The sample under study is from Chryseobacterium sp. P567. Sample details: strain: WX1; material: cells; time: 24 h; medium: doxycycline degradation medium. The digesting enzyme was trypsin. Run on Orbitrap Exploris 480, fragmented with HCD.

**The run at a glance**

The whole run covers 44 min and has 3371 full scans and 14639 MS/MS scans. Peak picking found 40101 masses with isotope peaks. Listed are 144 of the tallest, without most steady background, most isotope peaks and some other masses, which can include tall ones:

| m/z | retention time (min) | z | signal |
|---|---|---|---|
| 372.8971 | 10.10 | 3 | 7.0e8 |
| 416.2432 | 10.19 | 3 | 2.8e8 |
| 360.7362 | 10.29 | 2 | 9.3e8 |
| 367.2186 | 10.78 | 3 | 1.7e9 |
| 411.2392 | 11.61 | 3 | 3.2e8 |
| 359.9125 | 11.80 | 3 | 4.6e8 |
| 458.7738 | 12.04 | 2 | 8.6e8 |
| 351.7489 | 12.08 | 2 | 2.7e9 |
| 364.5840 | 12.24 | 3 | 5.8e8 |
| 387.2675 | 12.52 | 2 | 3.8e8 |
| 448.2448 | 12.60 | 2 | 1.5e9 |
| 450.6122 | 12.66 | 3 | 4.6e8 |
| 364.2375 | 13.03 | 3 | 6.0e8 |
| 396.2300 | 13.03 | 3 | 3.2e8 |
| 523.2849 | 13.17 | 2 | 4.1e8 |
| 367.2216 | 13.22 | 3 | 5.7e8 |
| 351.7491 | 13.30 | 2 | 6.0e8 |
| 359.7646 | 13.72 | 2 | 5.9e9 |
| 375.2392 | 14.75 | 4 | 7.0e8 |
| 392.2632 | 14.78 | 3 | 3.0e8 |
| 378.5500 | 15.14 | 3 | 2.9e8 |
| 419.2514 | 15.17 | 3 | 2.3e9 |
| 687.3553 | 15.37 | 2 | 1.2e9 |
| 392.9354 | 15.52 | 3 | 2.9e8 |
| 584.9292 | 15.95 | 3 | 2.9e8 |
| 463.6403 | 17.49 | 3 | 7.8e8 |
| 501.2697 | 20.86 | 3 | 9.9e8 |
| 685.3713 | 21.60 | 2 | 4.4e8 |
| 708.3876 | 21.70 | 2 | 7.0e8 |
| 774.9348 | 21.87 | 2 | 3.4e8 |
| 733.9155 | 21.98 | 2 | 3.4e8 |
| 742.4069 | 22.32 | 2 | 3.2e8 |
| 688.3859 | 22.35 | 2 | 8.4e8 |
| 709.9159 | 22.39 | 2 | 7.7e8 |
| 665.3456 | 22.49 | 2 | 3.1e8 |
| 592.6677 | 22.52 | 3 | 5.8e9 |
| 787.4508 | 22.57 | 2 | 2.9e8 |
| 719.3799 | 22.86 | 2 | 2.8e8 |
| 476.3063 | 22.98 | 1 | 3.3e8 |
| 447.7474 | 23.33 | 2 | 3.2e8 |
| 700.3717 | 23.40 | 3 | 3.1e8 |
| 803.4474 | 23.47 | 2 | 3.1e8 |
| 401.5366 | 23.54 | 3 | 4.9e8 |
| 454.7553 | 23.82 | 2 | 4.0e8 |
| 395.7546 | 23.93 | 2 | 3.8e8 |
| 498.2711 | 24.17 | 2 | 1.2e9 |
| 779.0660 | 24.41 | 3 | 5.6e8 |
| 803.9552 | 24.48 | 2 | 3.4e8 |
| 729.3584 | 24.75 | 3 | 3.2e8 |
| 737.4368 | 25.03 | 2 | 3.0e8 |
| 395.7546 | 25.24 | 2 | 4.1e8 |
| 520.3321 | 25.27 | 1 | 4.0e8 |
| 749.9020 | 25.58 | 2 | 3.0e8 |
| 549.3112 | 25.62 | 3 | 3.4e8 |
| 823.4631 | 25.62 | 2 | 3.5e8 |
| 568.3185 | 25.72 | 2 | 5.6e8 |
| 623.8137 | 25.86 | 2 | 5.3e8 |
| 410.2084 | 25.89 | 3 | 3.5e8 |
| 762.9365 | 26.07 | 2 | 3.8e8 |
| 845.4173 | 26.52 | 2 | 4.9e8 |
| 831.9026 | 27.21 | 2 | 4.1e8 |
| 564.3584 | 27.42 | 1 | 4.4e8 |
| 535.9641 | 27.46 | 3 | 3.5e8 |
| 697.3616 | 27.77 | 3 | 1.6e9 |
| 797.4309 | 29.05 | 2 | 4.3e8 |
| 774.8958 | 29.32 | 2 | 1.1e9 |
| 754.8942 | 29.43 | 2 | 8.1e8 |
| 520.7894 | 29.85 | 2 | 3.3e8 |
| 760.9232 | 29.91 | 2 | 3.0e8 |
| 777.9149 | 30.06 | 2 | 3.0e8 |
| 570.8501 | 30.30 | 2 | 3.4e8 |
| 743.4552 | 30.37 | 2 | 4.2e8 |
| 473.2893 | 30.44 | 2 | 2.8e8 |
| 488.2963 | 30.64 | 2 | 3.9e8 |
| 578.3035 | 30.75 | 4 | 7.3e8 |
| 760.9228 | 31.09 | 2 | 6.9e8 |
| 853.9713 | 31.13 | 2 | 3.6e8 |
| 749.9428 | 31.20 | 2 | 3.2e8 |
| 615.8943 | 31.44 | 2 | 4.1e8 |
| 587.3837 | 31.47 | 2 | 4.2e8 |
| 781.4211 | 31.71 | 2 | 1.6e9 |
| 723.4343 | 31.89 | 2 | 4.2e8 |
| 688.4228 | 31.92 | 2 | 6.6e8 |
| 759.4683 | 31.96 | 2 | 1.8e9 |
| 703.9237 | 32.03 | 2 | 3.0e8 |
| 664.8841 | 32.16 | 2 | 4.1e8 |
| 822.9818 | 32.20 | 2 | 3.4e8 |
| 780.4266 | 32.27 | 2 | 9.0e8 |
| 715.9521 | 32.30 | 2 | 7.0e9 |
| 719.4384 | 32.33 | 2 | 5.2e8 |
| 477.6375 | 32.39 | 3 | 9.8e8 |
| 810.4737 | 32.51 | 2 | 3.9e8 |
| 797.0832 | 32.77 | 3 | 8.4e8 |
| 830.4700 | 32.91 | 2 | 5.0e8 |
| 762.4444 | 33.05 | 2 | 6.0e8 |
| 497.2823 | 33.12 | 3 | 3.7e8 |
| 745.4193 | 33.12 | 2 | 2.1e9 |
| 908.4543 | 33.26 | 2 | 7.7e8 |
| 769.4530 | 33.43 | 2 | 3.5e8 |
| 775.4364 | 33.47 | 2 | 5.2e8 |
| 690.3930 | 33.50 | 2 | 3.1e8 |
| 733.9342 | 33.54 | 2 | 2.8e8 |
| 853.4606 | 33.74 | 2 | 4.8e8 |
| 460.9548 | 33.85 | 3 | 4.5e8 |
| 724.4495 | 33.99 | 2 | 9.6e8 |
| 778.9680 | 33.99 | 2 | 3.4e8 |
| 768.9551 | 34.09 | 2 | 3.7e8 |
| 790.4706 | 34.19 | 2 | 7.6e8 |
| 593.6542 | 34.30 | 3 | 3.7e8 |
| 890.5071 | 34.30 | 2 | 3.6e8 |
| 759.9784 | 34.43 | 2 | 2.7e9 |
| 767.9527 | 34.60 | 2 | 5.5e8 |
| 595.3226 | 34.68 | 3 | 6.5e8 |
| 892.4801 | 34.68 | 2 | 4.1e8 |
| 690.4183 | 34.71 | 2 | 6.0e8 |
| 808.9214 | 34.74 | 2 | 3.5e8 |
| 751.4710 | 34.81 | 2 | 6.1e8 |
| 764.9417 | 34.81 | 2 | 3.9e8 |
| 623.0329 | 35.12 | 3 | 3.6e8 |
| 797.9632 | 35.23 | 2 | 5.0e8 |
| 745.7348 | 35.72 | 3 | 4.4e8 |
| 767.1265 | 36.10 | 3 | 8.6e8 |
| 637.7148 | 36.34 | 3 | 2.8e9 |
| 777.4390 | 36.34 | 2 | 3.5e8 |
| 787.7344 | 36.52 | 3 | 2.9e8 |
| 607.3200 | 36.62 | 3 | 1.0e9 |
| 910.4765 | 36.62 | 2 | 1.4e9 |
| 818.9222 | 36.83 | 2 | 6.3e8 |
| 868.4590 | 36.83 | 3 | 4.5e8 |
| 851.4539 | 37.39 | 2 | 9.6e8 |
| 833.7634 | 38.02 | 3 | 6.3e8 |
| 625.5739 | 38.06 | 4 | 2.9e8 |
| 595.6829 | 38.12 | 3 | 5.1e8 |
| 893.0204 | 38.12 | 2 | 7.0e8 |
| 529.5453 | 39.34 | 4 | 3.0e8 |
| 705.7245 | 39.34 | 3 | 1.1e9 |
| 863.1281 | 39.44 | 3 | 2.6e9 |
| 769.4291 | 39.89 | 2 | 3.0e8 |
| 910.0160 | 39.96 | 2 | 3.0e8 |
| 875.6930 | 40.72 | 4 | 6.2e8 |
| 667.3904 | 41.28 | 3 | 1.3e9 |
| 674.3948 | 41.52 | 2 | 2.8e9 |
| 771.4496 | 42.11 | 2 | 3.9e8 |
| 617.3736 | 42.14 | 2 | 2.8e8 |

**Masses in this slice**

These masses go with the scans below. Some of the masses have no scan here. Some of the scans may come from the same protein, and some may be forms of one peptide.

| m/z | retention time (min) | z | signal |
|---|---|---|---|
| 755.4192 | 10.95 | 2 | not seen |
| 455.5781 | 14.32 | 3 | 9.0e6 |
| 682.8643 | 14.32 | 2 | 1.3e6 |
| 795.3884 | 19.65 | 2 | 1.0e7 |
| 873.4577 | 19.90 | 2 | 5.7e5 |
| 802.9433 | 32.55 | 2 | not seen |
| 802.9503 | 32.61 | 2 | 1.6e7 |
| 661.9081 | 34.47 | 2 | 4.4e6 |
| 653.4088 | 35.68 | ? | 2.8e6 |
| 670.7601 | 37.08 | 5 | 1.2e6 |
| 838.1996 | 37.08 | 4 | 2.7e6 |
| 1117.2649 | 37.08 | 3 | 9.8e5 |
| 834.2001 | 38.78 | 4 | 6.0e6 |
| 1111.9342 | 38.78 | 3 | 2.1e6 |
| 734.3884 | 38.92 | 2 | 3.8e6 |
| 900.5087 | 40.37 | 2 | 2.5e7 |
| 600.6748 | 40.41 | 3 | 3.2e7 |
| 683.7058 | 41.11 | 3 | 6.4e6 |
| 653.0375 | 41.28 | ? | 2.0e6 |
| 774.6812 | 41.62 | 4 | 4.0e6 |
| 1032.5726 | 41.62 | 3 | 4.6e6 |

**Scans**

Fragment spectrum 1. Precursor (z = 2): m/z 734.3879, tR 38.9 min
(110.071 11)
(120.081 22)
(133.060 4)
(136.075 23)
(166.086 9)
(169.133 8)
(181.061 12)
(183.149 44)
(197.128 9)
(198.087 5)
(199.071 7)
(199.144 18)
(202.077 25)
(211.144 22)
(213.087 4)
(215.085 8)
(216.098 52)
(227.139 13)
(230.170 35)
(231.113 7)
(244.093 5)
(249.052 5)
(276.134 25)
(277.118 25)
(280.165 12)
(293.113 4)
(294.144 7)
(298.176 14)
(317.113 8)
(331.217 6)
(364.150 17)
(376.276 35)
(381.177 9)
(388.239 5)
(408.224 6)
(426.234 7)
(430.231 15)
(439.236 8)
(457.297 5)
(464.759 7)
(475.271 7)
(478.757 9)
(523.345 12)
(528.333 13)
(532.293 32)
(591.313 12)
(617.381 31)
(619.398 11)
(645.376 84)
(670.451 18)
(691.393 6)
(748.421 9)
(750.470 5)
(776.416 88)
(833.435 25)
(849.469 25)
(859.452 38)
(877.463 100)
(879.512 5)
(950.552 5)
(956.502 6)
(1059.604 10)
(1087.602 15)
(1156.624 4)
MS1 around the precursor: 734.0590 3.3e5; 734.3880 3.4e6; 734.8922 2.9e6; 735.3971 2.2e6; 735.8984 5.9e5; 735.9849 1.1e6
Interpretation: [TMT6plex]-TGSGIMTPISQF, 99%
Fragment matches: y1 at 166.086; y2 at 294.144; y3 at 381.177; y5 at 591.313; b1 at 331.217; b2 at 388.239; b3 at 475.271; b4 at 532.293; b5 at 645.376; b6 at 776.416; b7 at 877.463; b9 at 1087.602; y2-H2O at 276.134; y2-NH3 at 277.118; y3-NH3 at 364.150; b7-H2O at 859.452; b8-H2O at 956.502; b10-H2O at 1156.624; a5 at 617.381; a6 at 748.421; a7 at 849.469; a9 at 1059.604; int. PI-CO at 183.149; int. SQ-H2O at 198.087; int. PI at 211.144; int. SQ at 216.098; int. PIS-H2O at 280.165; int. PIS at 298.176; int. PISQ at 426.234; immonium F at 120.081; tag ion at 230.170

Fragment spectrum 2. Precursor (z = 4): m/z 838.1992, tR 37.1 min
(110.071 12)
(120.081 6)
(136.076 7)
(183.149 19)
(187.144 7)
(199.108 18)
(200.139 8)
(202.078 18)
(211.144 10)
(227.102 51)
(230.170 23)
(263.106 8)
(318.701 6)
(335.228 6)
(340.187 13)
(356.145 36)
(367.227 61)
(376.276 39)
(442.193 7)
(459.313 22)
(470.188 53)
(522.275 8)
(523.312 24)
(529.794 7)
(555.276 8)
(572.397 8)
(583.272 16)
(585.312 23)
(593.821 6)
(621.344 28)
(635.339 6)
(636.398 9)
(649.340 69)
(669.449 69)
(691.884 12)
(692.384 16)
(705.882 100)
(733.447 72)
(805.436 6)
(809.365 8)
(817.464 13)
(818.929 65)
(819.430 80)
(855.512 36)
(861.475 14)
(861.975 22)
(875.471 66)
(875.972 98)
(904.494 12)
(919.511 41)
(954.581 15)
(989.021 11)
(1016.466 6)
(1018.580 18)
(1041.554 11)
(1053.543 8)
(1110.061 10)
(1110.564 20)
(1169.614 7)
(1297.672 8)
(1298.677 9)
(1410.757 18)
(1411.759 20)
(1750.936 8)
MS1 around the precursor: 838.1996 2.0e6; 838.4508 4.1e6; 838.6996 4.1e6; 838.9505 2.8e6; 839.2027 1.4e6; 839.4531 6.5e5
Interpretation: [TMT6plex]-EYVPVSHQQLPEIPEENIVGEPLM[Oxidation]K[TMT6plex], 99%
Fragment matches: y1 at 376.276; y2 at 523.312; y3 at 636.398; y3^2 at 318.701; y4 at 733.447; y4^2 at 367.227; y6 at 919.511; y7 at 1018.580; b2 at 522.275; b3 at 621.344; b5 at 817.464; b6 at 904.494; b7 at 1041.554; b8 at 1169.614; b8^2 at 585.312; b9 at 1297.672; b9^2 at 649.340; b10 at 1410.757; b10^2 at 705.882; b12^2 at 818.929; b13^2 at 875.471; b17^2 at 1110.061; y2-CH4SO at 459.313; y3-CH4SO at 572.397; y4-CH4SO at 669.449; y4-CH4SO^2 at 335.228; y6-CH4SO at 855.512; y7-CH4SO at 954.581; int. LP-CO at 183.149; int. PE-CO at 199.108; int. LP at 211.144; int. PE at 227.102; int. LPE at 340.187; int. PEE at 356.145; int. PEEN at 470.188; int. PEENI at 583.272; immonium H at 110.071; immonium Y at 136.076; tag ion at 230.170; b12^2 13C at 819.430; b13^2 13C at 875.972; b17^2 13C at 1110.564; b9 13C at 1298.677; b10 13C at 1411.759

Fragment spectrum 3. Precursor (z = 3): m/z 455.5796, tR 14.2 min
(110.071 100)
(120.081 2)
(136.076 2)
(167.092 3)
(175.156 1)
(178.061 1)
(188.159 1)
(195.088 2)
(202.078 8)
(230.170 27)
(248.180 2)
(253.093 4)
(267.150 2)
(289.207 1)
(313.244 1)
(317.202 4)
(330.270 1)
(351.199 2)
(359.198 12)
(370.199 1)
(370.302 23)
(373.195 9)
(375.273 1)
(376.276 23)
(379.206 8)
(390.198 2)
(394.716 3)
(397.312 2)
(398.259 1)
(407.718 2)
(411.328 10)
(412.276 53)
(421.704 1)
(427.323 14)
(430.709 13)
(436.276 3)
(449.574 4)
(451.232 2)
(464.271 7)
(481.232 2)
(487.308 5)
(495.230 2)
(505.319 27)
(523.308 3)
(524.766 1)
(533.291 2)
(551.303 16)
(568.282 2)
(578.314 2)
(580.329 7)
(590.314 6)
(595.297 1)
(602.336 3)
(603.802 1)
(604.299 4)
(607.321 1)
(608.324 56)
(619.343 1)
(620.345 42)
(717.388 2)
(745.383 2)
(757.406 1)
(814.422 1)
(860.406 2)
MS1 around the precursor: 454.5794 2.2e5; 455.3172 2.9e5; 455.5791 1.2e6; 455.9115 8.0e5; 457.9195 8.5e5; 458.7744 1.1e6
Interpretation: [TMT6plex]-SFSGHDEK[TMT6plex], 99%
Fragment matches: y1 at 376.276; y2 at 505.319; y3 at 620.345; y4 at 757.406; y4^2 at 379.206; y5 at 814.422; y5^2 at 407.718; y6^2 at 451.232; y7^2 at 524.766; b1 at 317.202; b2 at 464.271; b3 at 551.303; b4 at 608.324; b5 at 745.383; b5^2 at 373.195; b6 at 860.406; b6^2 at 430.709; b7^2 at 495.230; y2-H2O at 487.308; y3-H2O at 602.336; y4-H2O^2 at 370.199; b3-H2O at 533.291; b4-H2O at 590.314; b6-H2O^2 at 421.704; a1 at 289.207; a2 at 436.276; a3 at 523.308; a4 at 580.329; a5 at 717.388; precursor-H2O^3 at 449.574; int. GH-CO at 167.092; int. GH at 195.088; int. HD at 253.093; immonium H at 110.071; immonium F at 120.081; tag ion at 230.170

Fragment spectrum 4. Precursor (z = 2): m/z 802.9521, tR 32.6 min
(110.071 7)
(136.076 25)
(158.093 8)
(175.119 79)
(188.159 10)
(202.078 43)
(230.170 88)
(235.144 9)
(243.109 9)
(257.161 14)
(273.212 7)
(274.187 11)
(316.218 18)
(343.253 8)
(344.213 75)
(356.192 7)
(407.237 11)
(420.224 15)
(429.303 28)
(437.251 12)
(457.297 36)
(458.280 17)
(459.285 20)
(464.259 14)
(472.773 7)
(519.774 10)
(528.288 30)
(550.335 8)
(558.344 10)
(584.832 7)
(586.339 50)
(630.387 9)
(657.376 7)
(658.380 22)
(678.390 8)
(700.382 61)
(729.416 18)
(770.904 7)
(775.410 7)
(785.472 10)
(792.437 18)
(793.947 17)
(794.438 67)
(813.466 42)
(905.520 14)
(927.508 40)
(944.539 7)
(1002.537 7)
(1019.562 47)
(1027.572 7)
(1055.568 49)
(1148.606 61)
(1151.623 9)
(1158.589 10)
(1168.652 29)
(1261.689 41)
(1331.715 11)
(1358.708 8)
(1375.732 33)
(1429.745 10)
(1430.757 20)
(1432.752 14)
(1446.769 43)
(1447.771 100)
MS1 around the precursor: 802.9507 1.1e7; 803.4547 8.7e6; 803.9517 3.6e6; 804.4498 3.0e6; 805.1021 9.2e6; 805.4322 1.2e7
Interpretation: [TMT6plex]-NIENLNQLYVR, 99%
Fragment matches: y1 at 175.119; y2 at 274.187; y3 at 437.251; y4 at 550.335; y5 at 678.390; y6 at 792.437; y7 at 905.520; y8 at 1019.562; y9 at 1148.606; y10 at 1261.689; b1 at 344.213; b2 at 457.297; b3 at 586.339; b4 at 700.382; b5 at 813.466; b6 at 927.508; b7 at 1055.568; b8 at 1168.652; b9 at 1331.715; y1-NH3 at 158.093; y2-NH3 at 257.161; y3-NH3 at 420.224; y6-NH3 at 775.410; y8-NH3 at 1002.537; b8-NH3 at 1151.623; a1 at 316.218; a2 at 429.303; a3 at 558.344; a5 at 785.472; a7 at 1027.572; precursor-H2O^2 at 793.947; precursor-NH3^2 at 794.438; int. NQ at 243.109; int. LNQ at 356.192; immonium Y at 136.076; tag ion at 230.170

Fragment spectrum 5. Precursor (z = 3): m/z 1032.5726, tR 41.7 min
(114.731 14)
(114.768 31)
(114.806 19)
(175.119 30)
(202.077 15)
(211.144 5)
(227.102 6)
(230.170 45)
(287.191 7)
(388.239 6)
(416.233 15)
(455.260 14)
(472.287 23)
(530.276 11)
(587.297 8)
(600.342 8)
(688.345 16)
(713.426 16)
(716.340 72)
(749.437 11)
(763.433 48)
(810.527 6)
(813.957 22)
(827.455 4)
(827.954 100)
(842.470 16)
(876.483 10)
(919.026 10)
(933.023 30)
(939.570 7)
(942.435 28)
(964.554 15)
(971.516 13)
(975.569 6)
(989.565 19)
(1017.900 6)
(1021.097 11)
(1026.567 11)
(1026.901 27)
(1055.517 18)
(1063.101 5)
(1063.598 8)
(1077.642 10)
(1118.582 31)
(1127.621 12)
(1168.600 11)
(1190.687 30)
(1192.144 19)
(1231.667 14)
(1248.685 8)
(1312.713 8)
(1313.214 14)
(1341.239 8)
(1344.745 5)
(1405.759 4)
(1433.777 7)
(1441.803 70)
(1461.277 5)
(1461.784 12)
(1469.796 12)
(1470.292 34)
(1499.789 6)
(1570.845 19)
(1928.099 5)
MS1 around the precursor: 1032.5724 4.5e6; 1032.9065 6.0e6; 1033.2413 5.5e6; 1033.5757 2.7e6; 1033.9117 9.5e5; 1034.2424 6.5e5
Interpretation: [TMT6plex]-GENGEPELIK[TMT6plex]EPLIFEEIQPTVR, 99%
Fragment matches: y1 at 175.119; y4 at 472.287; y5 at 600.342; y6 at 713.426; y7 at 842.470; y8 at 971.516; y9 at 1118.582; y10 at 1231.667; y11 at 1344.745; y12 at 1441.803; y13 at 1570.845; y14 at 1928.099; y14^2 at 964.554; y15^2 at 1021.097; y16^2 at 1077.642; y18^2 at 1190.687; b1 at 287.191; b2 at 416.233; b3 at 530.276; b4 at 587.297; b5 at 716.340; b7 at 942.435; b8 at 1055.517; b9 at 1168.600; b10^2 at 763.433; b11^2 at 827.954; b12^2 at 876.483; b13^2 at 933.023; b14^2 at 989.565; b15^2 at 1063.101; b16^2 at 1127.621; b17^2 at 1192.144; b18^2 at 1248.685; b19^2 at 1312.713; y4-NH3 at 455.260; a2 at 388.239; a5 at 688.345; precursor-H2O^3 at 1026.567; precursor-NH3^3 at 1026.901; int. PL at 211.144; int. EP at 227.102; int. PELIK[TMT6plex] at 810.527; int. PELIK[TMT6plex]E at 939.570; tag ion at 230.170; b15^2 13C at 1063.598; b19^2 13C at 1313.214

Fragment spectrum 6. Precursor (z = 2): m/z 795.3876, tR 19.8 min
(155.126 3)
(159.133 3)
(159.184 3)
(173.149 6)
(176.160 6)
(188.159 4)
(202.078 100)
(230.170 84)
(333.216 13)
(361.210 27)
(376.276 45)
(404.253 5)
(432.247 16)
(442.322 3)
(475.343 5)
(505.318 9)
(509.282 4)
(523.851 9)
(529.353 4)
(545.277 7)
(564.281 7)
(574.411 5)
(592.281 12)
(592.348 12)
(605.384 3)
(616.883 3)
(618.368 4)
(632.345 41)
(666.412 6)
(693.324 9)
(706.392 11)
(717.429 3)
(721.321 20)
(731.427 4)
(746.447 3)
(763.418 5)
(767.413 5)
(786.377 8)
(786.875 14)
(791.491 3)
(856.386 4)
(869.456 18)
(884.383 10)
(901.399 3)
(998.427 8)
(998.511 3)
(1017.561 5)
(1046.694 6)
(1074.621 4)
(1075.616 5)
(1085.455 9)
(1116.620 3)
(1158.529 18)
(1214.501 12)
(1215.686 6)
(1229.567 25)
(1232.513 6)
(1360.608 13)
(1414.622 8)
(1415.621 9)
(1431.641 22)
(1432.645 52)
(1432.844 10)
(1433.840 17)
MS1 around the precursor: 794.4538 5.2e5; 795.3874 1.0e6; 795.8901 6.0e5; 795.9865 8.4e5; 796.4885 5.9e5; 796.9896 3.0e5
Interpretation: [TMT6plex]-MAC[Carbamidomethyl]EYNSEK[TMT6plex], 99%
Fragment matches: y1 at 376.276; y2 at 505.318; y3 at 592.348; y4 at 706.392; y5 at 869.456; y7 at 1158.529; y8 at 1229.567; b1 at 361.210; b2 at 432.247; b3 at 592.281; b4 at 721.321; b5 at 884.383; b6 at 998.427; b7 at 1085.455; b8 at 1214.501; a1 at 333.216; a2 at 404.253; a3 at 564.281; a4 at 693.324; a5 at 856.386; precursor-H2O^2 at 786.377; precursor-NH3^2 at 786.875; tag ion at 230.170

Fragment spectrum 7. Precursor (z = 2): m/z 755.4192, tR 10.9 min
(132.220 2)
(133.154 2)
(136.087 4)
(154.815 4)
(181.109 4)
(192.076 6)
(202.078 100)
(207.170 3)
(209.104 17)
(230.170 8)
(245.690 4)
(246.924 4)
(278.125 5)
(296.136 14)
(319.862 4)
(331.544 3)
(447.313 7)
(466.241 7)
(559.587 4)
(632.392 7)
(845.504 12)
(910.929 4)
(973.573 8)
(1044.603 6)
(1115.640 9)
Interpretation: AHSVAAQGGVNAAK[TMT6plex], 99%
Fragment matches: y2 at 447.313; y4 at 632.392; y7 at 845.504; y8 at 973.573; y9 at 1044.603; y10 at 1115.640; b2 at 209.104; b3 at 296.136; b5 at 466.241; b3-H2O at 278.125; a2 at 181.109; tag ion at 230.170

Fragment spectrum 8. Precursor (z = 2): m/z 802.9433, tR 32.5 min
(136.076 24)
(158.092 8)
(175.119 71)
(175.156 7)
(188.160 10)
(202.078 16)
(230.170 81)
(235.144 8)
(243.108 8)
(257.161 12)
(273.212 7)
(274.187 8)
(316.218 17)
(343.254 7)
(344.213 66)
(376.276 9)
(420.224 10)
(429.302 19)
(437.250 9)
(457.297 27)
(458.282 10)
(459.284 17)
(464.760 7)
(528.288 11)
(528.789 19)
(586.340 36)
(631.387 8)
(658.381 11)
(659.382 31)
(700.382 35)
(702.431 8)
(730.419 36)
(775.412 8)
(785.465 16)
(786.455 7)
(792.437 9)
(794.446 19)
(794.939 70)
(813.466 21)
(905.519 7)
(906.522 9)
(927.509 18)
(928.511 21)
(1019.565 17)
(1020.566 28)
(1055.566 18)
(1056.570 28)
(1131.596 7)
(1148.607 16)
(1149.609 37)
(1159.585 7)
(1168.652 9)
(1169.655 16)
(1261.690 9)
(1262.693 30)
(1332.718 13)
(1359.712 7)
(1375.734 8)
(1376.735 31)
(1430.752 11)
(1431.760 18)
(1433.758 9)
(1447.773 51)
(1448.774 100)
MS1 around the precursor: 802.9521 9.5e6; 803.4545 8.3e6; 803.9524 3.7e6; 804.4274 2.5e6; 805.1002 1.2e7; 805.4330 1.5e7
The same precursor as scan 4 and at about the same time. The peaks in common include that scan's y1, y2, y3, y6, y7, y8, y9 and y10.
Interpretation: [TMT6plex]-NIENLNQLYVR, 90%
Fragment matches: y1 at 175.119; y2 at 274.187; y3 at 437.250; y6 at 792.437; y7 at 905.519; y8 at 1019.565; y9 at 1148.607; y10 at 1261.690; b1 at 344.213; b2 at 457.297; b3 at 586.340; b4 at 700.382; b5 at 813.466; b6 at 927.509; b7 at 1055.566; b8 at 1168.652; y1-NH3 at 158.092; y2-NH3 at 257.161; y3-NH3 at 420.224; y6-NH3 at 775.412; a1 at 316.218; a2 at 429.302; precursor-NH3^2 at 794.446; immonium Y at 136.076; tag ion at 230.170; b6 13C at 928.511

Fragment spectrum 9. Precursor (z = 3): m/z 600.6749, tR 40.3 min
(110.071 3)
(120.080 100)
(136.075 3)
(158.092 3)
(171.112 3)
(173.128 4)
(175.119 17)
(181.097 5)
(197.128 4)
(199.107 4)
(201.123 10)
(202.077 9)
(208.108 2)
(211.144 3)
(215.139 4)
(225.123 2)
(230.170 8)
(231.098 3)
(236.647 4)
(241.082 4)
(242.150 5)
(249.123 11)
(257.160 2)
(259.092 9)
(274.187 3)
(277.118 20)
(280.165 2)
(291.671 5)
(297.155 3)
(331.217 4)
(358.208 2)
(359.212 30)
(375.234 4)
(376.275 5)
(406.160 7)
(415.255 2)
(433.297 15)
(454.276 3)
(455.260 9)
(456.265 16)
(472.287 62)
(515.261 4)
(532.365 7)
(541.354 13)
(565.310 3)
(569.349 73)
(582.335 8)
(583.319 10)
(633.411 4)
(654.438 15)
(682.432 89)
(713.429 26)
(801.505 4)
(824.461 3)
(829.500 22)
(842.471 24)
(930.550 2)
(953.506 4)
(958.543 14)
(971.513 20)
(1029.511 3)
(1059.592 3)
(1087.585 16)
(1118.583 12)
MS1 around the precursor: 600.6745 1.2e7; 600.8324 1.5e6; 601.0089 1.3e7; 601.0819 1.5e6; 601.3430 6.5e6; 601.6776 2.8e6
Against scan 5, this peptide measures about 1295.69 Da lighter. The peaks in common include scan 5's y1, y4, y6, y7, y8 and y9.
Interpretation: [TMT6plex]-EPLIFEEIQPTVR, 99%
Fragment matches: y1 at 175.119; y2 at 274.187; y3 at 375.234; y4 at 472.287; y4^2 at 236.647; y6 at 713.429; y7 at 842.471; y8 at 971.513; y9 at 1118.583; b1 at 359.212; b2 at 456.265; b3 at 569.349; b4 at 682.432; b5 at 829.500; b6 at 958.543; b7 at 1087.585; y1-NH3 at 158.092; y2-NH3 at 257.160; y3-NH3 at 358.208; y4-H2O at 454.276; y4-NH3 at 455.260; y5-H2O at 582.335; y5-NH3 at 583.319; y5-H2O^2 at 291.671; y7-H2O at 824.461; y8-H2O at 953.506; a1 at 331.217; a3 at 541.354; a4 at 654.438; a5 at 801.505; a6 at 930.550; a7 at 1059.592; int. PT-CO at 171.112; int. TV-CO at 173.128; int. PT-H2O at 181.097; int. PT at 199.107; int. TV at 201.123; int. PL at 211.144; int. EE-CO at 231.098; int. EE-H2O at 241.082; int. IQ at 242.150; int. FE-CO at 249.123; int. EE at 259.092; int. FE at 277.118; int. FEE at 406.160; immonium F at 120.080; tag ion at 230.170

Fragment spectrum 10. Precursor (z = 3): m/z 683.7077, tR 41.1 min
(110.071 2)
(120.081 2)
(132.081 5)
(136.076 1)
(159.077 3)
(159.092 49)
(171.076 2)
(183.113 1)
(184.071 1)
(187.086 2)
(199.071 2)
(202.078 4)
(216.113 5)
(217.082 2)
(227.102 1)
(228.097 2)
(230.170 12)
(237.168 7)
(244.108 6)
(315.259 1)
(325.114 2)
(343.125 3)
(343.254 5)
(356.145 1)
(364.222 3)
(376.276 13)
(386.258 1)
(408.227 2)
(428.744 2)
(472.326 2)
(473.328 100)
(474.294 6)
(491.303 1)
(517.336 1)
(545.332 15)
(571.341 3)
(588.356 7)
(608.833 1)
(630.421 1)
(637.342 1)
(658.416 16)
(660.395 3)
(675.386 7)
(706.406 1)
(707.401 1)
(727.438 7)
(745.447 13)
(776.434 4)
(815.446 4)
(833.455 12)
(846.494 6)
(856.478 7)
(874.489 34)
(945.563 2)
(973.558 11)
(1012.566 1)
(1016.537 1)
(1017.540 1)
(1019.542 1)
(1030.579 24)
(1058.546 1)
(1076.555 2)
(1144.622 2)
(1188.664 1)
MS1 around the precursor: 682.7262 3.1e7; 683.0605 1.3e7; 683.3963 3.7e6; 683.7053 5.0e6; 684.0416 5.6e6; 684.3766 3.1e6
Interpretation: [TMT6plex]-LMALSEVGWGTSDPK[TMT6plex], 99%
Fragment matches: y1 at 376.276; y2 at 473.328; y2^2 at 237.168; y3 at 588.356; y4 at 675.386; y5 at 776.434; y6 at 833.455; y7 at 1019.542; y8 at 1076.555; b1 at 343.254; b2 at 474.294; b3 at 545.332; b4 at 658.416; b5 at 745.447; b6 at 874.489; b7 at 973.558; b8 at 1030.579; y6-H2O at 815.446; y6-H2O^2 at 408.227; y8-H2O at 1058.546; b5-H2O at 727.438; b6-H2O at 856.478; b8-H2O at 1012.566; a1 at 315.259; a3 at 517.336; a4 at 630.421; a6 at 846.494; a7 at 945.563; int. GT at 159.077; int. SE-H2O at 199.071; int. GW-CO at 216.113; int. SE at 217.082; int. GW at 244.108; immonium W at 159.092; tag ion at 230.170

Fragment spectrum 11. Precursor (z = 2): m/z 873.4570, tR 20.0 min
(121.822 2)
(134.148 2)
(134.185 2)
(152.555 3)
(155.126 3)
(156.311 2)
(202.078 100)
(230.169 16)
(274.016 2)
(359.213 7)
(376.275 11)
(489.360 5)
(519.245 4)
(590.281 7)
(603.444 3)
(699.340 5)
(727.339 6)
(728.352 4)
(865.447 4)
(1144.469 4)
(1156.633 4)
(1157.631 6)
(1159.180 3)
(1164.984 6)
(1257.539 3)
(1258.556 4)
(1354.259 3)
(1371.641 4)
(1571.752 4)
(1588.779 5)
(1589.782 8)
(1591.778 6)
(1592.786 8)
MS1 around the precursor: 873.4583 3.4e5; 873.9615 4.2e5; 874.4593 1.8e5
Interpretation: [TMT6plex]-EC[Carbamidomethyl]AHC[Carbamidomethyl]QELIK[TMT6plex], 99%
Fragment matches: y1 at 376.275; y2 at 489.360; y7 at 1156.633; b1 at 359.213; b2 at 519.245; b3 at 590.281; b4 at 727.339; b7 at 1144.469; a4 at 699.340; tag ion at 230.169

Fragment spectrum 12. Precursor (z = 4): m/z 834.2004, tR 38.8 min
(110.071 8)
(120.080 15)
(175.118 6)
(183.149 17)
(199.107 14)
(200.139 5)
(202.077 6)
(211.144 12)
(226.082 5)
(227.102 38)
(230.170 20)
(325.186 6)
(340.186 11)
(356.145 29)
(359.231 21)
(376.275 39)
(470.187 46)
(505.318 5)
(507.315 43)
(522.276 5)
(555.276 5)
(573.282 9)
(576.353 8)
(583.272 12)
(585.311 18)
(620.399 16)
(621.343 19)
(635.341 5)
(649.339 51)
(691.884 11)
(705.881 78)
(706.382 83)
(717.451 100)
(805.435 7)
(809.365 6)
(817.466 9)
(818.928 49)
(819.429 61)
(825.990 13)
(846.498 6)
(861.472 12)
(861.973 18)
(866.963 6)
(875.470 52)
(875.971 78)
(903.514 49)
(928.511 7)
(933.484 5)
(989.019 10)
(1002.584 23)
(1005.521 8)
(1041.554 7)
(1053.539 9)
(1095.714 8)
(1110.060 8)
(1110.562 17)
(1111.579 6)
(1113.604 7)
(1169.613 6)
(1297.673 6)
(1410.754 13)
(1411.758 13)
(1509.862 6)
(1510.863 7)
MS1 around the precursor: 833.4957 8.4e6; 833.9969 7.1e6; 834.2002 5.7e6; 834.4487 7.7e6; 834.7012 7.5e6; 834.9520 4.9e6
Relative to scan 2, this peptide measures about 16.00 Da lighter. Shared peaks include scan 2's b9, b9^2, b10, b10^2, b12^2, b13^2, b17^2 and y1. Moved by the same mass, divided by the ion's charge: that scan's y2 to 507.315, y3 to 620.399, y4 to 717.451, y4^2 to 359.231, y6 to 903.514.
Interpretation: [TMT6plex]-EYVPVSHQQLPEIPEENIVGEPLMK[TMT6plex], 99%
Fragment matches: y1 at 376.275; y2 at 507.315; y3 at 620.399; y4 at 717.451; y4^2 at 359.231; y5 at 846.498; y6 at 903.514; y7 at 1002.584; b2 at 522.276; b3 at 621.343; b5 at 817.466; b7 at 1041.554; b8 at 1169.613; b8^2 at 585.311; b9 at 1297.673; b9^2 at 649.339; b10 at 1410.754; b10^2 at 705.881; b12^2 at 818.928; b13^2 at 875.470; b17^2 at 1110.060; b13-NH3^2 at 866.963; int. LP-CO at 183.149; int. PE-CO at 199.107; int. LP at 211.144; int. PE at 227.102; int. LPE at 340.186; int. PEE at 356.145; int. PEEN at 470.187; int. PEENI at 583.272; immonium H at 110.071; tag ion at 230.170; b10^2 13C at 706.382; b12^2 13C at 819.429; b13^2 13C at 875.971; b17^2 13C at 1110.562; b10 13C at 1411.758

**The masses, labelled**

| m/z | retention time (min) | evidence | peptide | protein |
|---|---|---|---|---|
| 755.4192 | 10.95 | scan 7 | AHSVAAQGGVNAAK[TMT6plex] | succinate dehydrogenase (A0A411DJG2) |
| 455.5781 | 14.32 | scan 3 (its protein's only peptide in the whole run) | [TMT6plex]-SFSGHDEK[TMT6plex] | 3'-5' exonuclease (A0AAD1DWM7) (rests on one peptide) |
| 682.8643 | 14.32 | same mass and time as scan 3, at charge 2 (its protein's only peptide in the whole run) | [TMT6plex]-SFSGHDEK[TMT6plex] | 3'-5' exonuclease (A0AAD1DWM7) (rests on one peptide) |
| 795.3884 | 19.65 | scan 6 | [TMT6plex]-MAC[Carbamidomethyl]EYNSEK[TMT6plex] | mannose-1-phosphate guanylyltransferase (A0A411DU89) |
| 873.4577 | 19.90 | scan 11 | [TMT6plex]-EC[Carbamidomethyl]AHC[Carbamidomethyl]QELIK[TMT6plex] | beta-N-acetylhexosaminidase (A0A411DLK2) |
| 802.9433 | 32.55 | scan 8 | [TMT6plex]-NIENLNQLYVR | Efflux RND transporter permease subunit (A0A411DTR5) |
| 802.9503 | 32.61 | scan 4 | [TMT6plex]-NIENLNQLYVR | Efflux RND transporter permease subunit (A0A411DTR5) |
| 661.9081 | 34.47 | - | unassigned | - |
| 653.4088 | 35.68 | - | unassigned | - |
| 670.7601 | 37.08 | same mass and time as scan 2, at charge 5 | [TMT6plex]-EYVPVSHQQLPEIPEENIVGEPLM[Oxidation]K[TMT6plex] | mannose-1-phosphate guanylyltransferase (A0A411DU89) |
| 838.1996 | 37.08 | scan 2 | [TMT6plex]-EYVPVSHQQLPEIPEENIVGEPLM[Oxidation]K[TMT6plex] | mannose-1-phosphate guanylyltransferase (A0A411DU89) |
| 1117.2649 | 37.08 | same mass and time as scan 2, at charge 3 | [TMT6plex]-EYVPVSHQQLPEIPEENIVGEPLM[Oxidation]K[TMT6plex] | mannose-1-phosphate guanylyltransferase (A0A411DU89) |
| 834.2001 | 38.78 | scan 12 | [TMT6plex]-EYVPVSHQQLPEIPEENIVGEPLMK[TMT6plex] | mannose-1-phosphate guanylyltransferase (A0A411DU89) |
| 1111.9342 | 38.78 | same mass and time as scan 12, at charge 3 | [TMT6plex]-EYVPVSHQQLPEIPEENIVGEPLMK[TMT6plex] | mannose-1-phosphate guanylyltransferase (A0A411DU89) |
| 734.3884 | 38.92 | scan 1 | [TMT6plex]-TGSGIMTPISQF | Efflux RND transporter permease subunit (A0A411DTR5) |
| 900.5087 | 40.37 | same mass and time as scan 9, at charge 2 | [TMT6plex]-EPLIFEEIQPTVR | succinate dehydrogenase (A0A411DJG2) |
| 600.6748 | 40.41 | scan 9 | [TMT6plex]-EPLIFEEIQPTVR | succinate dehydrogenase (A0A411DJG2) |
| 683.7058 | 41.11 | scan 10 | [TMT6plex]-LMALSEVGWGTSDPK[TMT6plex] | a variant or close relative of beta-N-acetylhexosaminidase (A0A411DLK2) |
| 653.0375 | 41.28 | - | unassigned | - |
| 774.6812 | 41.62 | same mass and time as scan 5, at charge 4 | [TMT6plex]-GENGEPELIK[TMT6plex]EPLIFEEIQPTVR | succinate dehydrogenase (A0A411DJG2) |
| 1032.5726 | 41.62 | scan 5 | [TMT6plex]-GENGEPELIK[TMT6plex]EPLIFEEIQPTVR | succinate dehydrogenase (A0A411DJG2) |

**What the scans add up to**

- Scans 1, 4 and 8: 2 peptides of Efflux RND transporter permease subunit (EU348_22145, A0A411DTR5, Chryseobacterium indologenes). These scans cover residues 782-804 of its 1048 residues.
- Scans 2, 6 and 12: 2 peptides of mannose-1-phosphate guanylyltransferase (EU348_18925, A0A411DU89, Chryseobacterium indologenes). These scans cover residues 55-79 and 214-222 of its 350 residues.
- Scans 5, 7 and 9: 3 peptides of succinate dehydrogenase (EU348_04610, A0A411DJG2, Chryseobacterium indologenes). These scans cover residues 71-84 and 613-635 of its 638 residues.
- Scans 10 and 11: 2 peptides of beta-N-acetylhexosaminidase (EU348_08710, A0A411DLK2, Chryseobacterium indologenes) or of its close relatives.